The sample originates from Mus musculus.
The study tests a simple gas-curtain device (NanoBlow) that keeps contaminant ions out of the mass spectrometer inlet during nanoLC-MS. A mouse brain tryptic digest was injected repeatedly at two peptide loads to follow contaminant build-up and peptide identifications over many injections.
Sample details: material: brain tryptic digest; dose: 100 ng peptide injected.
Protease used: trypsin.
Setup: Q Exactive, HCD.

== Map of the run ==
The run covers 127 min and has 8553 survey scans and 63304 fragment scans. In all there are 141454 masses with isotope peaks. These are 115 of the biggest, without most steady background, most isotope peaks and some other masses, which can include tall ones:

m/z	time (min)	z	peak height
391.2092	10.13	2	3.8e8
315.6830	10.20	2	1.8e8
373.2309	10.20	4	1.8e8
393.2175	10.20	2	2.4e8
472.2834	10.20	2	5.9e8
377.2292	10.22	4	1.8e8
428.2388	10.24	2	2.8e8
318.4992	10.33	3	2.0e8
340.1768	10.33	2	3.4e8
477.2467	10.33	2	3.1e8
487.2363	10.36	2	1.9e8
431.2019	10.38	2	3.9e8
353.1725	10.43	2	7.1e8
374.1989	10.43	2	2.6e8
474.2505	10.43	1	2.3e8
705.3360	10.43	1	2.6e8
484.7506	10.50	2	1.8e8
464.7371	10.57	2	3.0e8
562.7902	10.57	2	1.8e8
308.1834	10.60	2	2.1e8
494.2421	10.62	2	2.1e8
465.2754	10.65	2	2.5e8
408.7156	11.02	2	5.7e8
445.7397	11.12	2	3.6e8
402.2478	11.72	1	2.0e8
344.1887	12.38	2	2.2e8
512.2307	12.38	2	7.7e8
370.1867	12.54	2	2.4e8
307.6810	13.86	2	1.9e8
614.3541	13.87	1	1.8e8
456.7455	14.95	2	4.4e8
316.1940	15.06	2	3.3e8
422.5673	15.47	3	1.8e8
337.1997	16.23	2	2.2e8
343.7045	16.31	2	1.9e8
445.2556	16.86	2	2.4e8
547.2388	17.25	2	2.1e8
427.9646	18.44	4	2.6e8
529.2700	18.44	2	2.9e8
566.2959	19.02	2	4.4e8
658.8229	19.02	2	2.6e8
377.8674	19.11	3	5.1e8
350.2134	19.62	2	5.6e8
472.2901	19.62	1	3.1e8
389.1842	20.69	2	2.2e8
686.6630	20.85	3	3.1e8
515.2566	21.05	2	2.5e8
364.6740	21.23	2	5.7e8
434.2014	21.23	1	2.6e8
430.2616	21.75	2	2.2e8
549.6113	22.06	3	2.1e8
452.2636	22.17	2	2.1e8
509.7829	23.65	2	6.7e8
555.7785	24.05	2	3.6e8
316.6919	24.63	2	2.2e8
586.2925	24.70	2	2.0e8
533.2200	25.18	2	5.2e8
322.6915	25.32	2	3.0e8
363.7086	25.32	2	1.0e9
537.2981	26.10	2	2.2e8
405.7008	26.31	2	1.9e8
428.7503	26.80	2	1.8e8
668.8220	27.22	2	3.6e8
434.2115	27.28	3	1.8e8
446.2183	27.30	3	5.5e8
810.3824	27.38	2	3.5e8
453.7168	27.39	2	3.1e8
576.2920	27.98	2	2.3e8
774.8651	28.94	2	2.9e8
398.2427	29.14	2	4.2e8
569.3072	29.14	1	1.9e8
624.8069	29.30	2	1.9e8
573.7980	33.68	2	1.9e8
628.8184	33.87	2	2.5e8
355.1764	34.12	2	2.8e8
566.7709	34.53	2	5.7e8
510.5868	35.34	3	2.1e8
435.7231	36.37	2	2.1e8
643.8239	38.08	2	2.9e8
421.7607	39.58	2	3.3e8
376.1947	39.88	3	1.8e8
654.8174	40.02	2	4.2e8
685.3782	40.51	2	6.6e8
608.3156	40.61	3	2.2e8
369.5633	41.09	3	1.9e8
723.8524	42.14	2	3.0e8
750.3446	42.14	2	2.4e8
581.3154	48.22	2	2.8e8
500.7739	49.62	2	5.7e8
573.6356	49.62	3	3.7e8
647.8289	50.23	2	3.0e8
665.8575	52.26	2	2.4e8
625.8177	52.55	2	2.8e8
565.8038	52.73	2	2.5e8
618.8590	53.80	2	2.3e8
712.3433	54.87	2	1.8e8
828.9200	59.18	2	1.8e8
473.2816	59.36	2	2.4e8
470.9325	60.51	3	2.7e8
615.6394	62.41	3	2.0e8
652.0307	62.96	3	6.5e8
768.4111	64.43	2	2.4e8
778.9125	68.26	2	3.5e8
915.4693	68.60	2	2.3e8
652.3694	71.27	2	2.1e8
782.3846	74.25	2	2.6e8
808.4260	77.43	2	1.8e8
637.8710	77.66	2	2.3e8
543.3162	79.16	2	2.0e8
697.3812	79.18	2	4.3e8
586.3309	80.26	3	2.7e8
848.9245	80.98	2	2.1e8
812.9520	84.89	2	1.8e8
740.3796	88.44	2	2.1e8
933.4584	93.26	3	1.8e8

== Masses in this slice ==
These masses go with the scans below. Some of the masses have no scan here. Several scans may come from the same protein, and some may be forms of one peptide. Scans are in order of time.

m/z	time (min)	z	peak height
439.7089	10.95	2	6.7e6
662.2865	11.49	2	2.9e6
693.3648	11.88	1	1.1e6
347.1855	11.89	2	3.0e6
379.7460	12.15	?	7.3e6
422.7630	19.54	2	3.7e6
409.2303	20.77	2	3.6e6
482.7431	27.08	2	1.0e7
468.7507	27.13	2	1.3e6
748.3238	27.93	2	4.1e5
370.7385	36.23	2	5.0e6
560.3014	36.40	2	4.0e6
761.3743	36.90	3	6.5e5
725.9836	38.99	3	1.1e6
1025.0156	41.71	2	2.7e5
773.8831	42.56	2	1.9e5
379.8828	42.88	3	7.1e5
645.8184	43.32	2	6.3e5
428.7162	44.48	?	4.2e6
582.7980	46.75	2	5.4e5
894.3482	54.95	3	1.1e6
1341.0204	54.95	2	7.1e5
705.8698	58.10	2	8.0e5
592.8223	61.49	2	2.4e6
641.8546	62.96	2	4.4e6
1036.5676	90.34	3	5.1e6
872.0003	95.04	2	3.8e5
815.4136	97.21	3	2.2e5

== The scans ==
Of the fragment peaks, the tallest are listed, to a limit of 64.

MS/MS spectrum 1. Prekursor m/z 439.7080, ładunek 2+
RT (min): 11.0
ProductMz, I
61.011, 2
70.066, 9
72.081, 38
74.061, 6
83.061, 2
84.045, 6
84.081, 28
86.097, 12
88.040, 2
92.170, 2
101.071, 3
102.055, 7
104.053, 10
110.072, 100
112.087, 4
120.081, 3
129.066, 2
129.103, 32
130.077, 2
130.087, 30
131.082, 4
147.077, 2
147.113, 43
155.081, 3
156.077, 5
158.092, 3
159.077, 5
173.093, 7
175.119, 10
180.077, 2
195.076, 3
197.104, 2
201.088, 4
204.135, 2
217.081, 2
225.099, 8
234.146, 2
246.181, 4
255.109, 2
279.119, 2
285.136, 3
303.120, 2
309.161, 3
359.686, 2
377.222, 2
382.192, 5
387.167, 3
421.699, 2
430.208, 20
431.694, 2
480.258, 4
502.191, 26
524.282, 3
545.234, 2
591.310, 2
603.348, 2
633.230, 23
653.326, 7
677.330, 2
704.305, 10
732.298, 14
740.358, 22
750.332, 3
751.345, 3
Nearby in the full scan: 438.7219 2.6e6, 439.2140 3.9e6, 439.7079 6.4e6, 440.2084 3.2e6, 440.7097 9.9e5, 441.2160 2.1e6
Peak annotations: y1 at 147.113, y2 at 246.181, y3 at 377.222, y6^2 at 382.192, b3 at 387.167, b4 at 502.191, b5 at 633.230, b6 at 732.298, y1-H2O at 129.103, y1-NH3 at 130.087, b2-NH3 at 255.109, a1 at 88.040, a6 at 704.305, imm(V) at 72.081, imm(K-NH3) at 84.081, imm(M) at 104.053, imm(R-NH3) at 112.087
What it could be:
1) DRDDMVK (98%)

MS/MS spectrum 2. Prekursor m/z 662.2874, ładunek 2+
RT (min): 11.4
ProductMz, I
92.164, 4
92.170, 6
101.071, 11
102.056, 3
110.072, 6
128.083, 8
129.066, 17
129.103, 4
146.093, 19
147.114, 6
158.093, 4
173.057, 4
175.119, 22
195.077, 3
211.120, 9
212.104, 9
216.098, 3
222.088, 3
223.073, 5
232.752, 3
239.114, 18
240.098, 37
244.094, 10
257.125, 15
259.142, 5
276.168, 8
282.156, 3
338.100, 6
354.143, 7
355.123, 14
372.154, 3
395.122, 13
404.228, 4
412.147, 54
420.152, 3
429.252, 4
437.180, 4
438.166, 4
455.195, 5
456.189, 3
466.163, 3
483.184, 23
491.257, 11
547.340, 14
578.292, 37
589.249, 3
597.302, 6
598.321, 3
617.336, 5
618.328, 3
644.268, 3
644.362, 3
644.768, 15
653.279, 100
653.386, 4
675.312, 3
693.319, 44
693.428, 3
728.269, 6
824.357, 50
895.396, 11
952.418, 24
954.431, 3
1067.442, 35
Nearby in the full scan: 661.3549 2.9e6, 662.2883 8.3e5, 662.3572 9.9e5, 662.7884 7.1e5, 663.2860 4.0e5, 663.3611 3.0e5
Peak annotations: y1 at 175.119, y2 at 276.168, y3 at 404.228, y4 at 491.257, y5 at 578.292, y6 at 693.319, y7 at 824.357, y8 at 895.396, y9 at 952.418, y10 at 1067.442, b2 at 257.125, b3 at 372.154, y1-NH3 at 158.093, y2-NH3 at 259.142, y6-H2O at 675.312, y11-H2O^2 at 589.249, b2-H2O at 239.114, b2-NH3 at 240.098, b3-H2O at 354.143, b3-NH3 at 355.123, b4-NH3 at 412.147, b5-NH3 at 483.184, b7-H2O at 728.269, a1 at 101.071, parent-H2O^2 at 653.279, GA internal at 129.066, DG internal at 173.057, SQ internal at 216.098, QD internal at 244.094
What it could be:
1) QQDGAMDSSQTR (99%)

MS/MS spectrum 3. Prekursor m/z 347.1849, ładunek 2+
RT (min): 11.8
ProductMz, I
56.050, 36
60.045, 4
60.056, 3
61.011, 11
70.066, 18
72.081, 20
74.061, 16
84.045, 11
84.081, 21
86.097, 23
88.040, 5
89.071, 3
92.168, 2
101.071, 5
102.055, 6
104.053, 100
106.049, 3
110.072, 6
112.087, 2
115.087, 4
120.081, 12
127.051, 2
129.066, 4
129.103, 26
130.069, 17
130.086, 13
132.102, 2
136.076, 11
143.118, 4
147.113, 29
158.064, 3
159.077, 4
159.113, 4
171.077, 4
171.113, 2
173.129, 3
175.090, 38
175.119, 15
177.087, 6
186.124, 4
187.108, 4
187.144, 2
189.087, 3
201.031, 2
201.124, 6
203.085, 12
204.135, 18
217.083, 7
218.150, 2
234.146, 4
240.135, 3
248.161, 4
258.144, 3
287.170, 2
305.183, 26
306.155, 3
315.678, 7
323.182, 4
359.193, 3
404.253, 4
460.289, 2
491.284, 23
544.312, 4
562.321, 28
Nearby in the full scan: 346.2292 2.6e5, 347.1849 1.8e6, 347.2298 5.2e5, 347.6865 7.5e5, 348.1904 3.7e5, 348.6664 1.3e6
Peak annotations: y1 at 147.113, y2 at 204.135, y3 at 305.183, y4 at 404.253, y5 at 491.284, y6 at 562.321, b2 at 203.085, y1-H2O at 129.103, y1-NH3 at 130.086, y2-H2O at 186.124, y2-NH3 at 187.108, y3-H2O at 287.170, y6-H2O at 544.312, a2 at 175.090, AS internal at 159.077, VT-CO internal at 173.129, VT internal at 201.124, ASV-H2O internal at 240.135, ASV internal at 258.144, ASVT internal at 359.193, imm(S) at 60.045, imm(V) at 72.081, imm(T) at 74.061, imm(K-NH3) at 84.081, imm(M) at 104.053
What it could be:
1) MASVTGK (99%)

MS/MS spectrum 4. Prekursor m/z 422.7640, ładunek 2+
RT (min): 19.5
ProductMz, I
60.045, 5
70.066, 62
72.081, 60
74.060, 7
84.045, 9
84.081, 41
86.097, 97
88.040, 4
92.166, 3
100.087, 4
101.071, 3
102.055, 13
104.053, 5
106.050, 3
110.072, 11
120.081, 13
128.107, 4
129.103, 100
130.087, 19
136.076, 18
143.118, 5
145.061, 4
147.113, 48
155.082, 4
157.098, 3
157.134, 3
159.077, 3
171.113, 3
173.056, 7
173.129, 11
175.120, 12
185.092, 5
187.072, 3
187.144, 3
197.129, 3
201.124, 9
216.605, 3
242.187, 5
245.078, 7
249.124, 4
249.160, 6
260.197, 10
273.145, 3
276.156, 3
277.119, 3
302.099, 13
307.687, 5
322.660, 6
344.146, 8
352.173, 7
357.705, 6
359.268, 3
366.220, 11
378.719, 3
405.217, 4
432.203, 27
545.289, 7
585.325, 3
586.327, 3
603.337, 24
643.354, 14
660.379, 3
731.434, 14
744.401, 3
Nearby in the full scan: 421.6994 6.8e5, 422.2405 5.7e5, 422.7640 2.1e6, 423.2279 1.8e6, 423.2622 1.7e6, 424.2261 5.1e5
Peak annotations: y1 at 147.113, y2 at 260.197, y3 at 359.268, y5 at 603.337, y6 at 731.434, y6^2 at 366.220, b2 at 242.187, b5 at 585.325, y1-H2O at 129.103, y1-NH3 at 130.087, y6-NH3^2 at 357.705, DEV internal at 344.146, imm(V) at 72.081, imm(E-H2O) at 84.045, imm(K-NH3) at 84.081, imm(L/I) at 86.097, imm(D) at 88.040, imm(E) at 102.055
What it could be:
1) LKDEVLK (98%)

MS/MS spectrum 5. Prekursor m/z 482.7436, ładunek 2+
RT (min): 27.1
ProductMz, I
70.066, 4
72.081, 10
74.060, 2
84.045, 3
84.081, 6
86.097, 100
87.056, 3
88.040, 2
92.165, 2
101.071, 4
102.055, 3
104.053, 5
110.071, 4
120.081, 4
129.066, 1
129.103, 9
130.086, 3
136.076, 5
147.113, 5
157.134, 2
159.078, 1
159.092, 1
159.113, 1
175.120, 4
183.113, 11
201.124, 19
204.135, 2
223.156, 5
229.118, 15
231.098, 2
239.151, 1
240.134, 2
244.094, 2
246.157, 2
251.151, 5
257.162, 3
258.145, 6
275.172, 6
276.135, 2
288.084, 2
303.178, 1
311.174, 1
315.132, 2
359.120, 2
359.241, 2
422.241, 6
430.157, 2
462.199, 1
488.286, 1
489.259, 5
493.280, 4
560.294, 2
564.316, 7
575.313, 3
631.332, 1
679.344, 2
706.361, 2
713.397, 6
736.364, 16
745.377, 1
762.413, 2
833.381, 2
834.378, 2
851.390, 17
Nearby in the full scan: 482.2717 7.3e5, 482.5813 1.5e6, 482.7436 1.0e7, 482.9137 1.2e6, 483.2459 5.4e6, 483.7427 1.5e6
Peak annotations: y1 at 147.113, y2 at 275.172, y3 at 422.241, y4 at 493.280, y5 at 564.316, y6 at 679.344, y7 at 736.364, y8 at 851.390, b2 at 229.118, y1-H2O at 129.103, y1-NH3 at 130.086, y2-H2O at 257.162, y8-H2O at 833.381, a2 at 201.124, a3 at 258.145, GDA internal at 244.094, FQ internal at 276.135, DGD internal at 288.084, GDAA internal at 315.132, DGDA internal at 359.120, imm(Q-NH3) at 84.045, imm(K-NH3) at 84.081, imm(L/I) at 86.097, imm(D) at 88.040, imm(Q) at 101.071, imm(F) at 120.081, y8-H2O iso1 at 834.378
What it could be:
1) LDGDAAFQK (99%)

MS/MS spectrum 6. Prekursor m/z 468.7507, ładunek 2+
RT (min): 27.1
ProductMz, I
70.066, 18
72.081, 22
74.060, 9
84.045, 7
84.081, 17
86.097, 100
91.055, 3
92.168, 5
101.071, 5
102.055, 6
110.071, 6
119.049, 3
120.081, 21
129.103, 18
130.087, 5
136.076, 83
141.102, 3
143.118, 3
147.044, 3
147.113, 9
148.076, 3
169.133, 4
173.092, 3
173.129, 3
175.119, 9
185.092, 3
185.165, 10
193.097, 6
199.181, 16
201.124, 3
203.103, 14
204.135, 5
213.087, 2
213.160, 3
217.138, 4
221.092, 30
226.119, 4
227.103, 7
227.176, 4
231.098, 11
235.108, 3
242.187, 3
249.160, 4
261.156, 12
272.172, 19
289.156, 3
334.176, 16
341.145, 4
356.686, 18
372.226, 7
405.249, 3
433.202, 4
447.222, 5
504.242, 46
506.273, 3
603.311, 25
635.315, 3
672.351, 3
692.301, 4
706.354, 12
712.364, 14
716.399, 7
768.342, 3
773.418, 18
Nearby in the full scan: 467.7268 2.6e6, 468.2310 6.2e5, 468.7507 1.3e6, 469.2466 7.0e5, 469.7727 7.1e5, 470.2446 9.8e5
Peak annotations: y1 at 147.113, y2 at 204.135, y3 at 261.156, y5 at 447.222, y6 at 504.242, y7 at 603.311, y8 at 716.399, y9 at 773.418, b2 at 221.092, b3 at 334.176, y1-H2O at 129.103, y1-NH3 at 130.087, a2 at 193.097, LV-CO internal at 185.165, LV internal at 213.160, imm(V) at 72.081, imm(E-H2O) at 84.045, imm(K-NH3) at 84.081, imm(L/I) at 86.097, imm(E) at 102.055, imm(Y) at 136.076
What it could be:
1) YGLVGGEGGK (90%)

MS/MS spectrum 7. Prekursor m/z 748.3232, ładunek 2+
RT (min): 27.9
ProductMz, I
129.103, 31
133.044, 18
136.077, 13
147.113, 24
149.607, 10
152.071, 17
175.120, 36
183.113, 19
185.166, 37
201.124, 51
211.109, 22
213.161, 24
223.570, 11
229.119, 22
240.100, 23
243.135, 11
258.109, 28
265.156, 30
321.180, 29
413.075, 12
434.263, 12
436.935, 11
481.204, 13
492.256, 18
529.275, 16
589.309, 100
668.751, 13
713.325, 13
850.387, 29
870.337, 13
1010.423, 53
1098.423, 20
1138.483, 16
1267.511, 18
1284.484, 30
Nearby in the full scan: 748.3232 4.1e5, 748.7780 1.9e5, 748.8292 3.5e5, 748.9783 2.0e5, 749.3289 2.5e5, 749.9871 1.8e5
Peak annotations: y1 at 175.120, y4 at 492.256, y5 at 589.309, y7 at 850.387, y8 at 1010.423, y9 at 1138.483, y10 at 1267.511, b2 at 229.119, b2-H2O at 211.109, a2 at 201.124, EQ-H2O internal at 240.100, EQ internal at 258.109, imm(C(cam)) at 133.044, imm(Y) at 136.077
What it could be:
1) EVEQC(cam)TC(cam)PPGYR (99%)

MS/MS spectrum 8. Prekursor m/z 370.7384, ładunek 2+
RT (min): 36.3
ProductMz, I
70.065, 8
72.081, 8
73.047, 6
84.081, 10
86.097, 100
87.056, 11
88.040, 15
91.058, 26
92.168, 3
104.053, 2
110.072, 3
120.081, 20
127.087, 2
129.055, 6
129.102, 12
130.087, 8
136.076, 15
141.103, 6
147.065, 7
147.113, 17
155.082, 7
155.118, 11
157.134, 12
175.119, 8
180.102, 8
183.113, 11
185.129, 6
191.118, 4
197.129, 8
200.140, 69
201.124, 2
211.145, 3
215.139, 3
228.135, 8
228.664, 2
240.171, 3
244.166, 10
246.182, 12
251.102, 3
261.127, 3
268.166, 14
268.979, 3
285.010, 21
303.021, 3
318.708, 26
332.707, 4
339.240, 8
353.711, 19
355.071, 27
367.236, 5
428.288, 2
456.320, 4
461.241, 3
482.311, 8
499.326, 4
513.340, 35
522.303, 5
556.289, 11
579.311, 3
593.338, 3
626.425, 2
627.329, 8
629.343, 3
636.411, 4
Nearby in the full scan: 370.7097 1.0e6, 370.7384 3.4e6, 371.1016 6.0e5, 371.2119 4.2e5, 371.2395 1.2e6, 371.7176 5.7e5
Peak annotations: y1 at 147.113, y2 at 246.182, y4 at 456.320, y4^2 at 228.664, y5 at 513.340, y6 at 626.425, b2 at 228.135, y1-H2O at 129.102, y1-NH3 at 130.087, a1 at 87.056, a2 at 200.140, GP-CO internal at 127.087, GP internal at 155.082, PL internal at 211.145, IGP internal at 268.166, GPLV internal at 367.236, imm(P) at 70.065, imm(V) at 72.081, imm(K-NH3) at 84.081, imm(L/I) at 86.097
What it could be:
1) NIGPLVK (99%)

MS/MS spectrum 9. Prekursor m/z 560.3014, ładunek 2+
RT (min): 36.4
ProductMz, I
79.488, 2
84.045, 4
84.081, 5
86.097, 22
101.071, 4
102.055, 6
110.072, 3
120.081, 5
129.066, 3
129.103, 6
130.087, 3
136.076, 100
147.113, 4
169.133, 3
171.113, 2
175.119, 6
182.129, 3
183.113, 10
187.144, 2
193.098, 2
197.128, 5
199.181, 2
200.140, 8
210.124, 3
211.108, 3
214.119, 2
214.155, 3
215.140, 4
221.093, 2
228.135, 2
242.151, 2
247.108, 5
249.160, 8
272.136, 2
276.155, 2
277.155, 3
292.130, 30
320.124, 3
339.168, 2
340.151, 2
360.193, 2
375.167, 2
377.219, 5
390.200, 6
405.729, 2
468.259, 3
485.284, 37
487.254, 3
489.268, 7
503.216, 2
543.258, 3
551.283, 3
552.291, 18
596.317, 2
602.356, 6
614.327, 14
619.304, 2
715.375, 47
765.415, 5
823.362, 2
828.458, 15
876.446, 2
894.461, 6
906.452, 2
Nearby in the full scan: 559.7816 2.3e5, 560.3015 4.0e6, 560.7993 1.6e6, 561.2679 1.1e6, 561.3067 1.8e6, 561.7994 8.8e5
Peak annotations: y1 at 175.119, y4 at 485.284, y5 at 614.327, y6 at 715.375, y7 at 828.458, b2 at 129.066, b3 at 292.130, y2-NH3 at 272.136, y4-NH3 at 468.259, y5-H2O at 596.317, y7-H2O^2 at 405.729, a2 at 101.071, PV-CO internal at 169.133, LT-CO internal at 187.144, GY-CO internal at 193.098, PV internal at 197.128, VN internal at 214.119, LT internal at 215.140, GY internal at 221.093, YL-CO internal at 249.160, YL internal at 277.155, imm(E-H2O) at 84.045, imm(L/I) at 86.097, imm(E) at 102.055, imm(Y) at 136.076
What it could be:
1) AGYLTEPVNR (99%)

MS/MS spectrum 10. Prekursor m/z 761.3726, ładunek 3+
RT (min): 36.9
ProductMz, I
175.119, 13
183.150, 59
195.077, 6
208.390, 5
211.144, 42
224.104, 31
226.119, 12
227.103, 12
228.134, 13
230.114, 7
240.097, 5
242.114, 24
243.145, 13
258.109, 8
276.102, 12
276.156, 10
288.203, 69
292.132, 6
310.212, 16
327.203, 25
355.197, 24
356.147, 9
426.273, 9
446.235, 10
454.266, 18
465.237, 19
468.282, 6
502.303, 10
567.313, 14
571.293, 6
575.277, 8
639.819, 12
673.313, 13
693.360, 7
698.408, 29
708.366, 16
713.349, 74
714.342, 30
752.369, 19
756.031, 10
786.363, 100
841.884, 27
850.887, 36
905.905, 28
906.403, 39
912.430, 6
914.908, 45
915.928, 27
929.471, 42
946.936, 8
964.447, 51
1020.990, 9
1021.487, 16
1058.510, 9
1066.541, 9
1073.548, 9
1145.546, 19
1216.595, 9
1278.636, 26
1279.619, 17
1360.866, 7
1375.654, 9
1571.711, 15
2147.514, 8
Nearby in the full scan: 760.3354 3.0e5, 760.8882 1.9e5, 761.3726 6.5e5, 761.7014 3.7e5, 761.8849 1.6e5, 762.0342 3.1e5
Peak annotations: y1 at 175.119, y4 at 446.235, y5 at 575.277, y8 at 929.471, y8^2 at 465.237, y9 at 1058.510, y10 at 1145.546, y11 at 1216.595, y12^2 at 673.313, y14 at 1571.711, y14^2 at 786.363, y15^2 at 850.887, y16^2 at 914.908, y17^2 at 964.447, y18^2 at 1020.990, y19^3 at 713.349, b3 at 242.114, b4 at 355.197, b5 at 454.266, y8-NH3 at 912.430, y15-H2O^2 at 841.884, y16-H2O^2 at 905.905, y16-NH3^2 at 906.403, b3-H2O at 224.104, b7-H2O at 693.360, a4 at 327.203, a5 at 426.273, PI-CO internal at 183.150, PI internal at 211.144, EP internal at 227.103, VQ internal at 228.134, QE-CO internal at 230.114, QE-H2O internal at 240.097, QE internal at 258.109, PIV internal at 310.212, EPE internal at 356.147, PIVQE internal at 567.313, y18^2 iso1 at 1021.487
What it could be:
1) GSPIVQEPEEASEPKEESSPR (99%)

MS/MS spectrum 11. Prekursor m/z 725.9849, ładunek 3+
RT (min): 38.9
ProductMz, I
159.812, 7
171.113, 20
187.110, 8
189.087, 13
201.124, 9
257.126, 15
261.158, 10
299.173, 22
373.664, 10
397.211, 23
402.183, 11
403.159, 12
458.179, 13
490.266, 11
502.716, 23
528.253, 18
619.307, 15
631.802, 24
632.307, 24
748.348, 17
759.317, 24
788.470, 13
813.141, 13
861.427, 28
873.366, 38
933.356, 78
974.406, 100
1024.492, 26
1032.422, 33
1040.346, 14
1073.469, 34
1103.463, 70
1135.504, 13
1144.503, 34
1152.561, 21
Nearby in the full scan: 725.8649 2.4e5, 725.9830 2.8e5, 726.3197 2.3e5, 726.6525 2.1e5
Peak annotations: y3 at 397.211, y4 at 528.253, y6 at 759.317, y7 at 873.366, y8 at 974.406, y9 at 1073.469, y10 at 1144.503, b2 at 189.087, b8 at 933.356, b9 at 1032.422, b10 at 1103.463, b8-H2O^2 at 458.179, VA internal at 171.113, VT internal at 201.124
What it could be:
1) STEDRDNDVAVTNC(cam)AMSYK (99%)

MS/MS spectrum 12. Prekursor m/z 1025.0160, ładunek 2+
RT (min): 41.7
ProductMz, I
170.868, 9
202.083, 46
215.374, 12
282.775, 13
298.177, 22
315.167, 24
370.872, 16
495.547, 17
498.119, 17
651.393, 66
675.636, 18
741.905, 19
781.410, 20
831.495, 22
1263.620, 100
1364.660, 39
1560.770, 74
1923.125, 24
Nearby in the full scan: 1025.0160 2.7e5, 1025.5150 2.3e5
Peak annotations: y13 at 1263.620, y14 at 1364.660, y16 at 1560.770, b2 at 202.083, b3 at 315.167, PVT internal at 298.177
What it could be:
1) SNISSPVTPTAASSSSTTPTR (90%)

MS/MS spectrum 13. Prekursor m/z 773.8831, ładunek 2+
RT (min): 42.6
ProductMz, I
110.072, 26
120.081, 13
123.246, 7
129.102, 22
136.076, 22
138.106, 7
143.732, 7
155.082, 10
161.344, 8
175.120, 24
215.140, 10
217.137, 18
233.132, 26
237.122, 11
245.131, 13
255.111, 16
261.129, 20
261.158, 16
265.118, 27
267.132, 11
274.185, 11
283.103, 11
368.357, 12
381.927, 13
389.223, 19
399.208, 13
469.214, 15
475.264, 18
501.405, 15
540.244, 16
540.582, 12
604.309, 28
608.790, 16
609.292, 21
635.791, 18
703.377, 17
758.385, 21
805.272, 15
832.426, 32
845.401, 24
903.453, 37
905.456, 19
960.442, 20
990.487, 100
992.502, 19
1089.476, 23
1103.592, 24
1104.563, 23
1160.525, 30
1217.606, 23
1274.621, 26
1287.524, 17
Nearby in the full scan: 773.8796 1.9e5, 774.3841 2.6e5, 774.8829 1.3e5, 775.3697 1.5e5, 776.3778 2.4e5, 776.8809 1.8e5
Peak annotations: y1 at 175.120, y4 at 475.264, y5 at 604.309, y6 at 703.377, y7 at 832.426, y8 at 903.453, y9 at 990.487, y11 at 1217.606, y12 at 1274.621, b3-H2O at 255.111, b6-NH3 at 540.244
What it could be:
1) GSQGNLSAEVEQATR (99%)

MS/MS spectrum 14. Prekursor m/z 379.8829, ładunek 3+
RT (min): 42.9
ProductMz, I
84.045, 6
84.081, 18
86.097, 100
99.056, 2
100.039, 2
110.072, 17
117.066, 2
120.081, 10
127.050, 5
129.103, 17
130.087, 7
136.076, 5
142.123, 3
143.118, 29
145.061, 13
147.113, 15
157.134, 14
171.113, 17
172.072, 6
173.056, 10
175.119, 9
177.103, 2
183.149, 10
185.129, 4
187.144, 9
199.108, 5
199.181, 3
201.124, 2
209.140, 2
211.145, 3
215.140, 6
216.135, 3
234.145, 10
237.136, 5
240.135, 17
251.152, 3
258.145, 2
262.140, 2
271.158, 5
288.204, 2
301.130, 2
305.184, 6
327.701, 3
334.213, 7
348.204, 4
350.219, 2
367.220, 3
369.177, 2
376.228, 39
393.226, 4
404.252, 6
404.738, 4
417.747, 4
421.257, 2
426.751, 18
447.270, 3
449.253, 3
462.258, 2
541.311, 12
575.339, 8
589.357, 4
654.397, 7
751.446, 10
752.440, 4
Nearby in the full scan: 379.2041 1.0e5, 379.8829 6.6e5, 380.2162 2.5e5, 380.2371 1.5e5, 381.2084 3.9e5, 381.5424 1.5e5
Peak annotations: y1 at 147.113, y2 at 234.145, y3 at 305.184, y4 at 404.252, y5 at 541.311, y5^2 at 271.158, y6 at 654.397, y6^2 at 327.701, y7 at 751.446, y7^2 at 376.228, y8^2 at 426.751, b2 at 173.056, y1-H2O at 129.103, y1-NH3 at 130.087, y2-H2O at 216.135, y7-H2O^2 at 367.220, y8-H2O^2 at 417.747, b4-H2O at 369.177, a2 at 145.061, a3 at 258.145, GI-CO internal at 143.118, GI internal at 171.113, PL-CO internal at 183.149, IT-CO internal at 187.144, TP internal at 199.108, HV-CO internal at 209.140, PL internal at 211.145, IT internal at 215.140, HV internal at 237.136, LH internal at 251.152, PLH internal at 348.204, LHV internal at 350.219, LHVA internal at 421.257, PLHV internal at 447.270, TPLH internal at 449.253, imm(K-NH3) at 84.081, imm(L/I) at 86.097, imm(H) at 110.072
What it could be:
1) N(deam)GITPLHVASK (98%)

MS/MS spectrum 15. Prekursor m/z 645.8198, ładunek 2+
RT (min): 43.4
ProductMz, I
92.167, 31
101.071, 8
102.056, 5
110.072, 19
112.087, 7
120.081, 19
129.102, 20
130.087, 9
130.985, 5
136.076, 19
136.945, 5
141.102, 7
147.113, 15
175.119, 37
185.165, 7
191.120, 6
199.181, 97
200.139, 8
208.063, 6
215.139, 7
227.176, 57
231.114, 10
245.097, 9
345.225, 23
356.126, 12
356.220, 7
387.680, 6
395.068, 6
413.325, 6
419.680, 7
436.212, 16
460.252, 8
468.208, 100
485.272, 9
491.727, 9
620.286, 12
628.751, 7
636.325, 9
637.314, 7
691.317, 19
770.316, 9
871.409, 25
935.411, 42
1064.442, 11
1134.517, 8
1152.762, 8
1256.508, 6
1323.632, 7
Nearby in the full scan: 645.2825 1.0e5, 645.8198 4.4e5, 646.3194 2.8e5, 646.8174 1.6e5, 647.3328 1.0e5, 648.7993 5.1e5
Peak annotations: y1 at 175.119, y3 at 345.225, y4 at 460.252, y5 at 620.286, y6 at 691.317, y7^2 at 419.680, y8 at 935.411, y8^2 at 468.208, y9 at 1064.442, b2 at 227.176, b3 at 356.220, y7-CH4SO^2 at 387.680, y8-CH4SO at 871.409, y8-CH4SO^2 at 436.212, a2 at 199.181, PM(ox) internal at 245.097, imm(E) at 102.056, imm(R-NH3) at 112.087
What it could be:
1) IIEPM(ox)AC(cam)DGLR (99%)

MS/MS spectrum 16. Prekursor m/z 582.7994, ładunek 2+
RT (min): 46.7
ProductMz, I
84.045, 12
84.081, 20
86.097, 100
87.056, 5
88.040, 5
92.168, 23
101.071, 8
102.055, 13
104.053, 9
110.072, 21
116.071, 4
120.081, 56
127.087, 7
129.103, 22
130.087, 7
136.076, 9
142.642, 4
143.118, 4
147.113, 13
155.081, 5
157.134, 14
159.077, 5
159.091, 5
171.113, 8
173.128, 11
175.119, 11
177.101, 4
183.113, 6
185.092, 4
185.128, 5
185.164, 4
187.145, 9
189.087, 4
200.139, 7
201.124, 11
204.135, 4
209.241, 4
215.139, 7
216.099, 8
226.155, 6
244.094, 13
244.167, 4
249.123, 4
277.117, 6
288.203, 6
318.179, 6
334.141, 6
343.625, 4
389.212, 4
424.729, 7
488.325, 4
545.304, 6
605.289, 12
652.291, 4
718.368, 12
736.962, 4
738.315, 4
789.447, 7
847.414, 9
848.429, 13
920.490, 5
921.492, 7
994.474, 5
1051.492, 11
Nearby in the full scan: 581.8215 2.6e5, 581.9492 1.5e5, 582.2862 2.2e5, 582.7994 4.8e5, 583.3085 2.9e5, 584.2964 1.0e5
Peak annotations: y1 at 147.113, y3 at 389.212, y5 at 605.289, y6 at 718.368, y7 at 847.414, y8 at 994.474, y9 at 1051.492, b2 at 171.113, b3 at 318.179, y1-H2O at 129.103, y1-NH3 at 130.087, a2 at 143.118, imm(E-H2O) at 84.045, imm(K-NH3) at 84.081, imm(L/I) at 86.097, imm(N) at 87.056, imm(Q) at 101.071, imm(E) at 102.055, imm(F) at 120.081
What it could be:
1) IGFEISENQK (99%)

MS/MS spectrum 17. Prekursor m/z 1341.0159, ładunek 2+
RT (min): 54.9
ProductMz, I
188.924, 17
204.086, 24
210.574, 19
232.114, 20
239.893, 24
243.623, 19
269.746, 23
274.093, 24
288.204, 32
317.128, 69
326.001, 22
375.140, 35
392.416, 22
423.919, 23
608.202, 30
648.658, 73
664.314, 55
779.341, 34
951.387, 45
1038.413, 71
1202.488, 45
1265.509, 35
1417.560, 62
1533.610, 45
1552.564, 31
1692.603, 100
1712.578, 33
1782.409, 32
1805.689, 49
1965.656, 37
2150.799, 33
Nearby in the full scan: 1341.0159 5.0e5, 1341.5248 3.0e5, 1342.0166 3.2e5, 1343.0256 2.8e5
Peak annotations: y2 at 288.204, y5 at 664.314, y6 at 779.341, y8 at 951.387, y9 at 1038.413, y12 at 1417.560, y14 at 1692.603, y15 at 1805.689, y18 at 2150.799, b3 at 317.128
What it could be:
1) GVC(cam)VDGQC(cam)IC(cam)DSEYSGDDC(cam)SELR (90%)

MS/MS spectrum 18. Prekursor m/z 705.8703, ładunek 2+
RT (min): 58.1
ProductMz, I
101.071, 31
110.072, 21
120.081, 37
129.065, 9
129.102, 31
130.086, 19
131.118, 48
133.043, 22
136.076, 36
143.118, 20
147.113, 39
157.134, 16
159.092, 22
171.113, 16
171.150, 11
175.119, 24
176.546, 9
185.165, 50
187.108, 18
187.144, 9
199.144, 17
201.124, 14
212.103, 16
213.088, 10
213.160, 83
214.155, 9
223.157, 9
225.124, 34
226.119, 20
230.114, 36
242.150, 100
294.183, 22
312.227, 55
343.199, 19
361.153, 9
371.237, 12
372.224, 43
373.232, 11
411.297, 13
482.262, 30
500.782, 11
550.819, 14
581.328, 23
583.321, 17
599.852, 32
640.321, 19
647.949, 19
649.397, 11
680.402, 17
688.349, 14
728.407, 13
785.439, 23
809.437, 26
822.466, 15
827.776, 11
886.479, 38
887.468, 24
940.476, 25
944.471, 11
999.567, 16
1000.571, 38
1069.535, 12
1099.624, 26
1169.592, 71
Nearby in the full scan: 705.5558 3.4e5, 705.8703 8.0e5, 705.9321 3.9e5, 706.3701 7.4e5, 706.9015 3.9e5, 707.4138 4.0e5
Peak annotations: y1 at 147.113, y2 at 294.183, y4 at 482.262, y5 at 581.328, y6 at 680.402, y7 at 809.437, y8 at 940.476, y10 at 1169.592, b2 at 242.150, b3 at 343.199, y1-H2O at 129.102, y1-NH3 at 130.086, y11-H2O^2 at 640.321, b2-NH3 at 225.124, a2 at 214.155, TQM internal at 361.153, imm(Q) at 101.071, imm(F) at 120.081
What it could be:
1) IQTQMEVVSTFK (99%)

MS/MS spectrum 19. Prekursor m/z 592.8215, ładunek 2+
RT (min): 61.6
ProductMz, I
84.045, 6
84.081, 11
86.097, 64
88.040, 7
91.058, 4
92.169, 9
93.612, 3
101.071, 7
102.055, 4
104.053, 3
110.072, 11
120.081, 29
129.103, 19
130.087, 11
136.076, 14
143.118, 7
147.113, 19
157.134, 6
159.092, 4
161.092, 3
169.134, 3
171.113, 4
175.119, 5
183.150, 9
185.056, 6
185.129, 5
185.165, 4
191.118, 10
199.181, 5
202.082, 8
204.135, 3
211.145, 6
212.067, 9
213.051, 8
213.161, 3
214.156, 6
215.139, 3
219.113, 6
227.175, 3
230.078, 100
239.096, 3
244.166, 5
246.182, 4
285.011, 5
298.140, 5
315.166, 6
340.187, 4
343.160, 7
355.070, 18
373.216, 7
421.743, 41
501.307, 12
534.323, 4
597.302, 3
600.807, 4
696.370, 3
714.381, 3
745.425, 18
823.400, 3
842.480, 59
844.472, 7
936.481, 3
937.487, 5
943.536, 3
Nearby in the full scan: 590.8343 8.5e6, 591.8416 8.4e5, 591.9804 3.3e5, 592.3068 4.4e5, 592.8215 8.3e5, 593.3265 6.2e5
Peak annotations: y1 at 147.113, y2 at 246.182, y5 at 501.307, y7 at 745.425, y7^2 at 373.216, y8 at 842.480, y8^2 at 421.743, b2 at 230.078, b3 at 343.160, y1-H2O at 129.103, y1-NH3 at 130.087, b2-H2O at 212.067, b2-NH3 at 213.051, a1 at 88.040, a2 at 202.082, a3 at 315.166, LP-CO internal at 183.150, LP internal at 211.145, PPFPAS internal at 597.302, imm(K-NH3) at 84.081, imm(L/I) at 86.097, imm(F) at 120.081
What it could be:
1) DNLPPFPASVK (99%)

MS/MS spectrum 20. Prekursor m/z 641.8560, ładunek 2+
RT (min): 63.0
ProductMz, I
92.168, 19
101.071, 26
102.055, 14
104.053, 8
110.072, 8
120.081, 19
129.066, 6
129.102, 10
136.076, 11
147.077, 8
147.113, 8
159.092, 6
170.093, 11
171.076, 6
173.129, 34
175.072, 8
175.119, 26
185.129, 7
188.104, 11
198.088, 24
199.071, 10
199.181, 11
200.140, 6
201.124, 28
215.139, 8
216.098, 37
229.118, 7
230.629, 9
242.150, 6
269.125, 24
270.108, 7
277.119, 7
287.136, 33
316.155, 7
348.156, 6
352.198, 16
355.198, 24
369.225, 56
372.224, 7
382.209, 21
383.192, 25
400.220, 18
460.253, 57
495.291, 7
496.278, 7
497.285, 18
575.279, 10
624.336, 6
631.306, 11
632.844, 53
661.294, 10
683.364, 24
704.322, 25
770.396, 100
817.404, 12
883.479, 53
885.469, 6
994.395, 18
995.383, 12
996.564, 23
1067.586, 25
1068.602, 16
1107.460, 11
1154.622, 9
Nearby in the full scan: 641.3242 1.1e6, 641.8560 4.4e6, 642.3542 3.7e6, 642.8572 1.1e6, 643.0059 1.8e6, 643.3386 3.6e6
Peak annotations: y1 at 175.119, y3 at 369.225, y4 at 497.285, y5 at 683.364, y6 at 770.396, y7 at 883.479, y8 at 996.564, b2 at 216.098, b3 at 287.136, b4 at 400.220, y3-NH3 at 352.198, b2-H2O at 198.088, b2-NH3 at 199.071, b3-H2O at 269.125, b3-NH3 at 270.108, b4-H2O at 382.209, b4-NH3 at 383.192, b5-H2O at 495.291, b5-NH3 at 496.278, a1 at 101.071, a2 at 188.104, a4 at 372.224, parent-H2O^2 at 632.844, IS-CO internal at 173.129, AL internal at 185.129, IS internal at 201.124, imm(W) at 159.092
What it could be:
1) QSALISWQPPR (99%)

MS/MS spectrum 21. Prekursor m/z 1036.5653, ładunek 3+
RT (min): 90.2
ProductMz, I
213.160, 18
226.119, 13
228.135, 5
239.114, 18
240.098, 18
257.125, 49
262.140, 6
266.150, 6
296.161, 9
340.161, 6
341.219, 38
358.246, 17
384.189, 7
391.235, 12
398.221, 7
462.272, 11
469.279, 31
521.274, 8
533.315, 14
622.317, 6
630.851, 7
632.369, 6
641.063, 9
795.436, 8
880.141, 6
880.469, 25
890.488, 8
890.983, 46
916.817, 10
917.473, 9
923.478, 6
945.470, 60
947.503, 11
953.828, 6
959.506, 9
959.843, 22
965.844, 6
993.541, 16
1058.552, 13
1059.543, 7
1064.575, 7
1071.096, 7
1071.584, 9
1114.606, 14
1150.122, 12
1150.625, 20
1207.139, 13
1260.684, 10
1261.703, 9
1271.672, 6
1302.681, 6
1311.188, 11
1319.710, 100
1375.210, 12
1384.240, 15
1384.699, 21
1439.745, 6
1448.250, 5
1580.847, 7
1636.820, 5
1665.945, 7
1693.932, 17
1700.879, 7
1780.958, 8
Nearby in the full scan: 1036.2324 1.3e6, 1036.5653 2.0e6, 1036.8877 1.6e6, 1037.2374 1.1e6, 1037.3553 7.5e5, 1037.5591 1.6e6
Peak annotations: y2 at 262.140, y5 at 622.317, y8 at 945.470, y9 at 1058.552, y15 at 1665.945, y16^2 at 890.488, y19^2 at 1071.096, y20^2 at 1114.606, y21^2 at 1150.122, y22^2 at 1207.139, y24^2 at 1319.710, b2 at 213.160, b3 at 341.219, b4 at 469.279, y9-NH3^2 at 521.274, y24-NH3^2 at 1311.188, y25-NH3^2 at 1375.210, b14-NH3 at 1580.847, b18-H2O^2 at 959.506, QP internal at 226.119, VQ internal at 228.135, QQ internal at 257.125, PQN internal at 340.161, y16^2 iso1 at 890.983, y21^2 iso1 at 1150.625
What it could be:
1) LVQQPQNASTFINRPALGILPPENFVDK at M+1 (65%)
2) LVQQPQ(deam)NASTFINRPALGILPPENFVDK (15%)
3) anything else (20%)

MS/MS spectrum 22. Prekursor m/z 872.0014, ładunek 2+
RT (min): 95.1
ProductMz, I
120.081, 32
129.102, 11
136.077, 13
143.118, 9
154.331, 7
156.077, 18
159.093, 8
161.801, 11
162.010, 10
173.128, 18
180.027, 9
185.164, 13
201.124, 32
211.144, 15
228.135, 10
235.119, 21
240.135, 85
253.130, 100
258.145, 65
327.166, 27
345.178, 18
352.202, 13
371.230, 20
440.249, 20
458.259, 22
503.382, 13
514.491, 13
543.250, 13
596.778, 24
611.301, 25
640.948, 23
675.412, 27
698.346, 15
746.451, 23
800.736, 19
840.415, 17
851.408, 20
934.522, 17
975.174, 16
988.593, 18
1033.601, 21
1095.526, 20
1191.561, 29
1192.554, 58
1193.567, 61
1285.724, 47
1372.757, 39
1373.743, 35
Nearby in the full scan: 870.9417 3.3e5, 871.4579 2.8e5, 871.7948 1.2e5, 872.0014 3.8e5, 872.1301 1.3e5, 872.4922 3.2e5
Peak annotations: y1 at 156.077, y2 at 253.130, y3 at 352.202, y6 at 675.412, y7 at 746.451, y9 at 988.593, y12 at 1285.724, y13 at 1372.757, b3 at 258.145, b4 at 371.230, b5 at 458.259, y2-H2O at 235.119, b3-H2O at 240.135, b5-H2O at 440.249, b14-H2O at 1373.743, TV-CO internal at 173.128, TV internal at 201.124, PI internal at 211.144, PAELEA internal at 611.301
What it could be:
1) GTVISPAELEAPILVPH (99%)

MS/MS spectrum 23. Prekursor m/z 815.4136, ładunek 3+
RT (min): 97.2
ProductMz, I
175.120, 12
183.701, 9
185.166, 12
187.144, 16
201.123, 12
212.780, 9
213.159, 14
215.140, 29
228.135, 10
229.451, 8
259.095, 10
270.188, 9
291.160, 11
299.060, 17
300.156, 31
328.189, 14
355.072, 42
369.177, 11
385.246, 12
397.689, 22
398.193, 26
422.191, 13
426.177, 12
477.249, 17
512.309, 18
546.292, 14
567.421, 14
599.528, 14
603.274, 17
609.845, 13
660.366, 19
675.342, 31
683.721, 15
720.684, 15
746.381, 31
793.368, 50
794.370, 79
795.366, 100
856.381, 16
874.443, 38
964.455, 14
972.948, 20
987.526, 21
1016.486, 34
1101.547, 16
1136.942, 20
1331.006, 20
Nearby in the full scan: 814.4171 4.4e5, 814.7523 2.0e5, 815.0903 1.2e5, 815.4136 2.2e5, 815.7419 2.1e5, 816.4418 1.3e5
Peak annotations: y1 at 175.120, y6 at 675.342, y7 at 746.381, y8 at 874.443, y9 at 987.526, y18^2 at 1016.486, y20^2 at 1101.547, b3 at 300.156, y17-NH3^2 at 964.455, a2 at 215.140
What it could be:
1) LEGLSENTDYTVLLQAAQEATR + a sodium ion in place of a proton (+21.982 Da) (site open) (40%)
2) anything else (60%)

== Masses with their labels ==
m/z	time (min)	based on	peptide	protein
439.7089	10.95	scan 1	DRDDMVK	Atp2b3
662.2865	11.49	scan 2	QQDGAMDSSQTR	Atp2b3
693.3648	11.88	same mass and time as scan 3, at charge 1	MASVTGK	Gpd2
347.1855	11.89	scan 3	MASVTGK	Gpd2
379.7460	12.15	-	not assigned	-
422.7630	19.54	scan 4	LKDEVLK	Dctn1 (or a close relative)
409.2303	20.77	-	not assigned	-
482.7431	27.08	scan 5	LDGDAAFQK	Ank2
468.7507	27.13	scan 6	YGLVGGEGGK	Tnr
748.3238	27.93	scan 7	EVEQC(cam)TC(cam)PPGYR	Hspg2
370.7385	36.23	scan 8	NIGPLVK	Ndufs1
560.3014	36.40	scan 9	AGYLTEPVNR	Gpd2
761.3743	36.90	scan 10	GSPIVQEPEEASEPKEESSPR	Ank2
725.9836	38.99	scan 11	STEDRDNDVAVTNC(cam)AMSYK	Tnr
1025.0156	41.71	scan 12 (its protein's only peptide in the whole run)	SNISSPVTPTAASSSSTTPTR	Tp53bp1 (rests on one peptide)
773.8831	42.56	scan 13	GSQGNLSAEVEQATR	Atp6v1g2
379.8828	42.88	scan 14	N(deam)GITPLHVASK	Ank2
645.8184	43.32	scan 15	IIEPM(ox)AC(cam)DGLR	Atp2b3
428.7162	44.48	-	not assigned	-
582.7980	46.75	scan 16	IGFEISENQK	Arhgef9
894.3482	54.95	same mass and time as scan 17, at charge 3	GVC(cam)VDGQC(cam)IC(cam)DSEYSGDDC(cam)SELR	Tnr
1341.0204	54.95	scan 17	GVC(cam)VDGQC(cam)IC(cam)DSEYSGDDC(cam)SELR	Tnr
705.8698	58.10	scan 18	IQTQMEVVSTFK	Atp2b3
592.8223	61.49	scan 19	DNLPPFPASVK	Gphn
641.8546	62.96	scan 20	QSALISWQPPR	Tnr
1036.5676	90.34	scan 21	LVQQPQNASTFINRPALGILPPENFVDK at M+1 (uncertain)	Abat, if the peptide is right
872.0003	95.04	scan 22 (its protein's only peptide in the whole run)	GTVISPAELEAPILVPH	Vps52 (rests on one peptide)
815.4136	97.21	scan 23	LEGLSENTDYTVLLQAAQEATR plus a sodium ion in place of a proton (+21.982 Da), site not determined (only a guess)	Tnr, if the peptide is right

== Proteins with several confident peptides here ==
- Scans 1, 2, 15 and 18: 4 peptides of Calcium-transporting ATPase (Atp2b3, A2ALL9). These scans cover residues 308-319, 626-632, 634-644 and 1111-1122 of its 1173 residues.
- Scans 3 and 9: 2 peptides of Glycerol-3-phosphate dehydrogenase, mitochondrial (Gpd2, Q64521). These scans cover residues 43-52 and 511-517 of its 727 residues.
- Scans 5, 10 and 14: 3 peptides of Ankyrin-2 (Ank2, Q8C8R3). These scans cover residues 265-275, 3763-3783 and 3803-3811 of its 3898 residues.
- Scans 6, 11, 17 and 20: 4 peptides of Tenascin-R (Tnr, Q8BYI9). These scans cover residues 212-234, 538-547, 1055-1065 and 1277-1295 of its 1358 residues. Scan 23 may belong here too.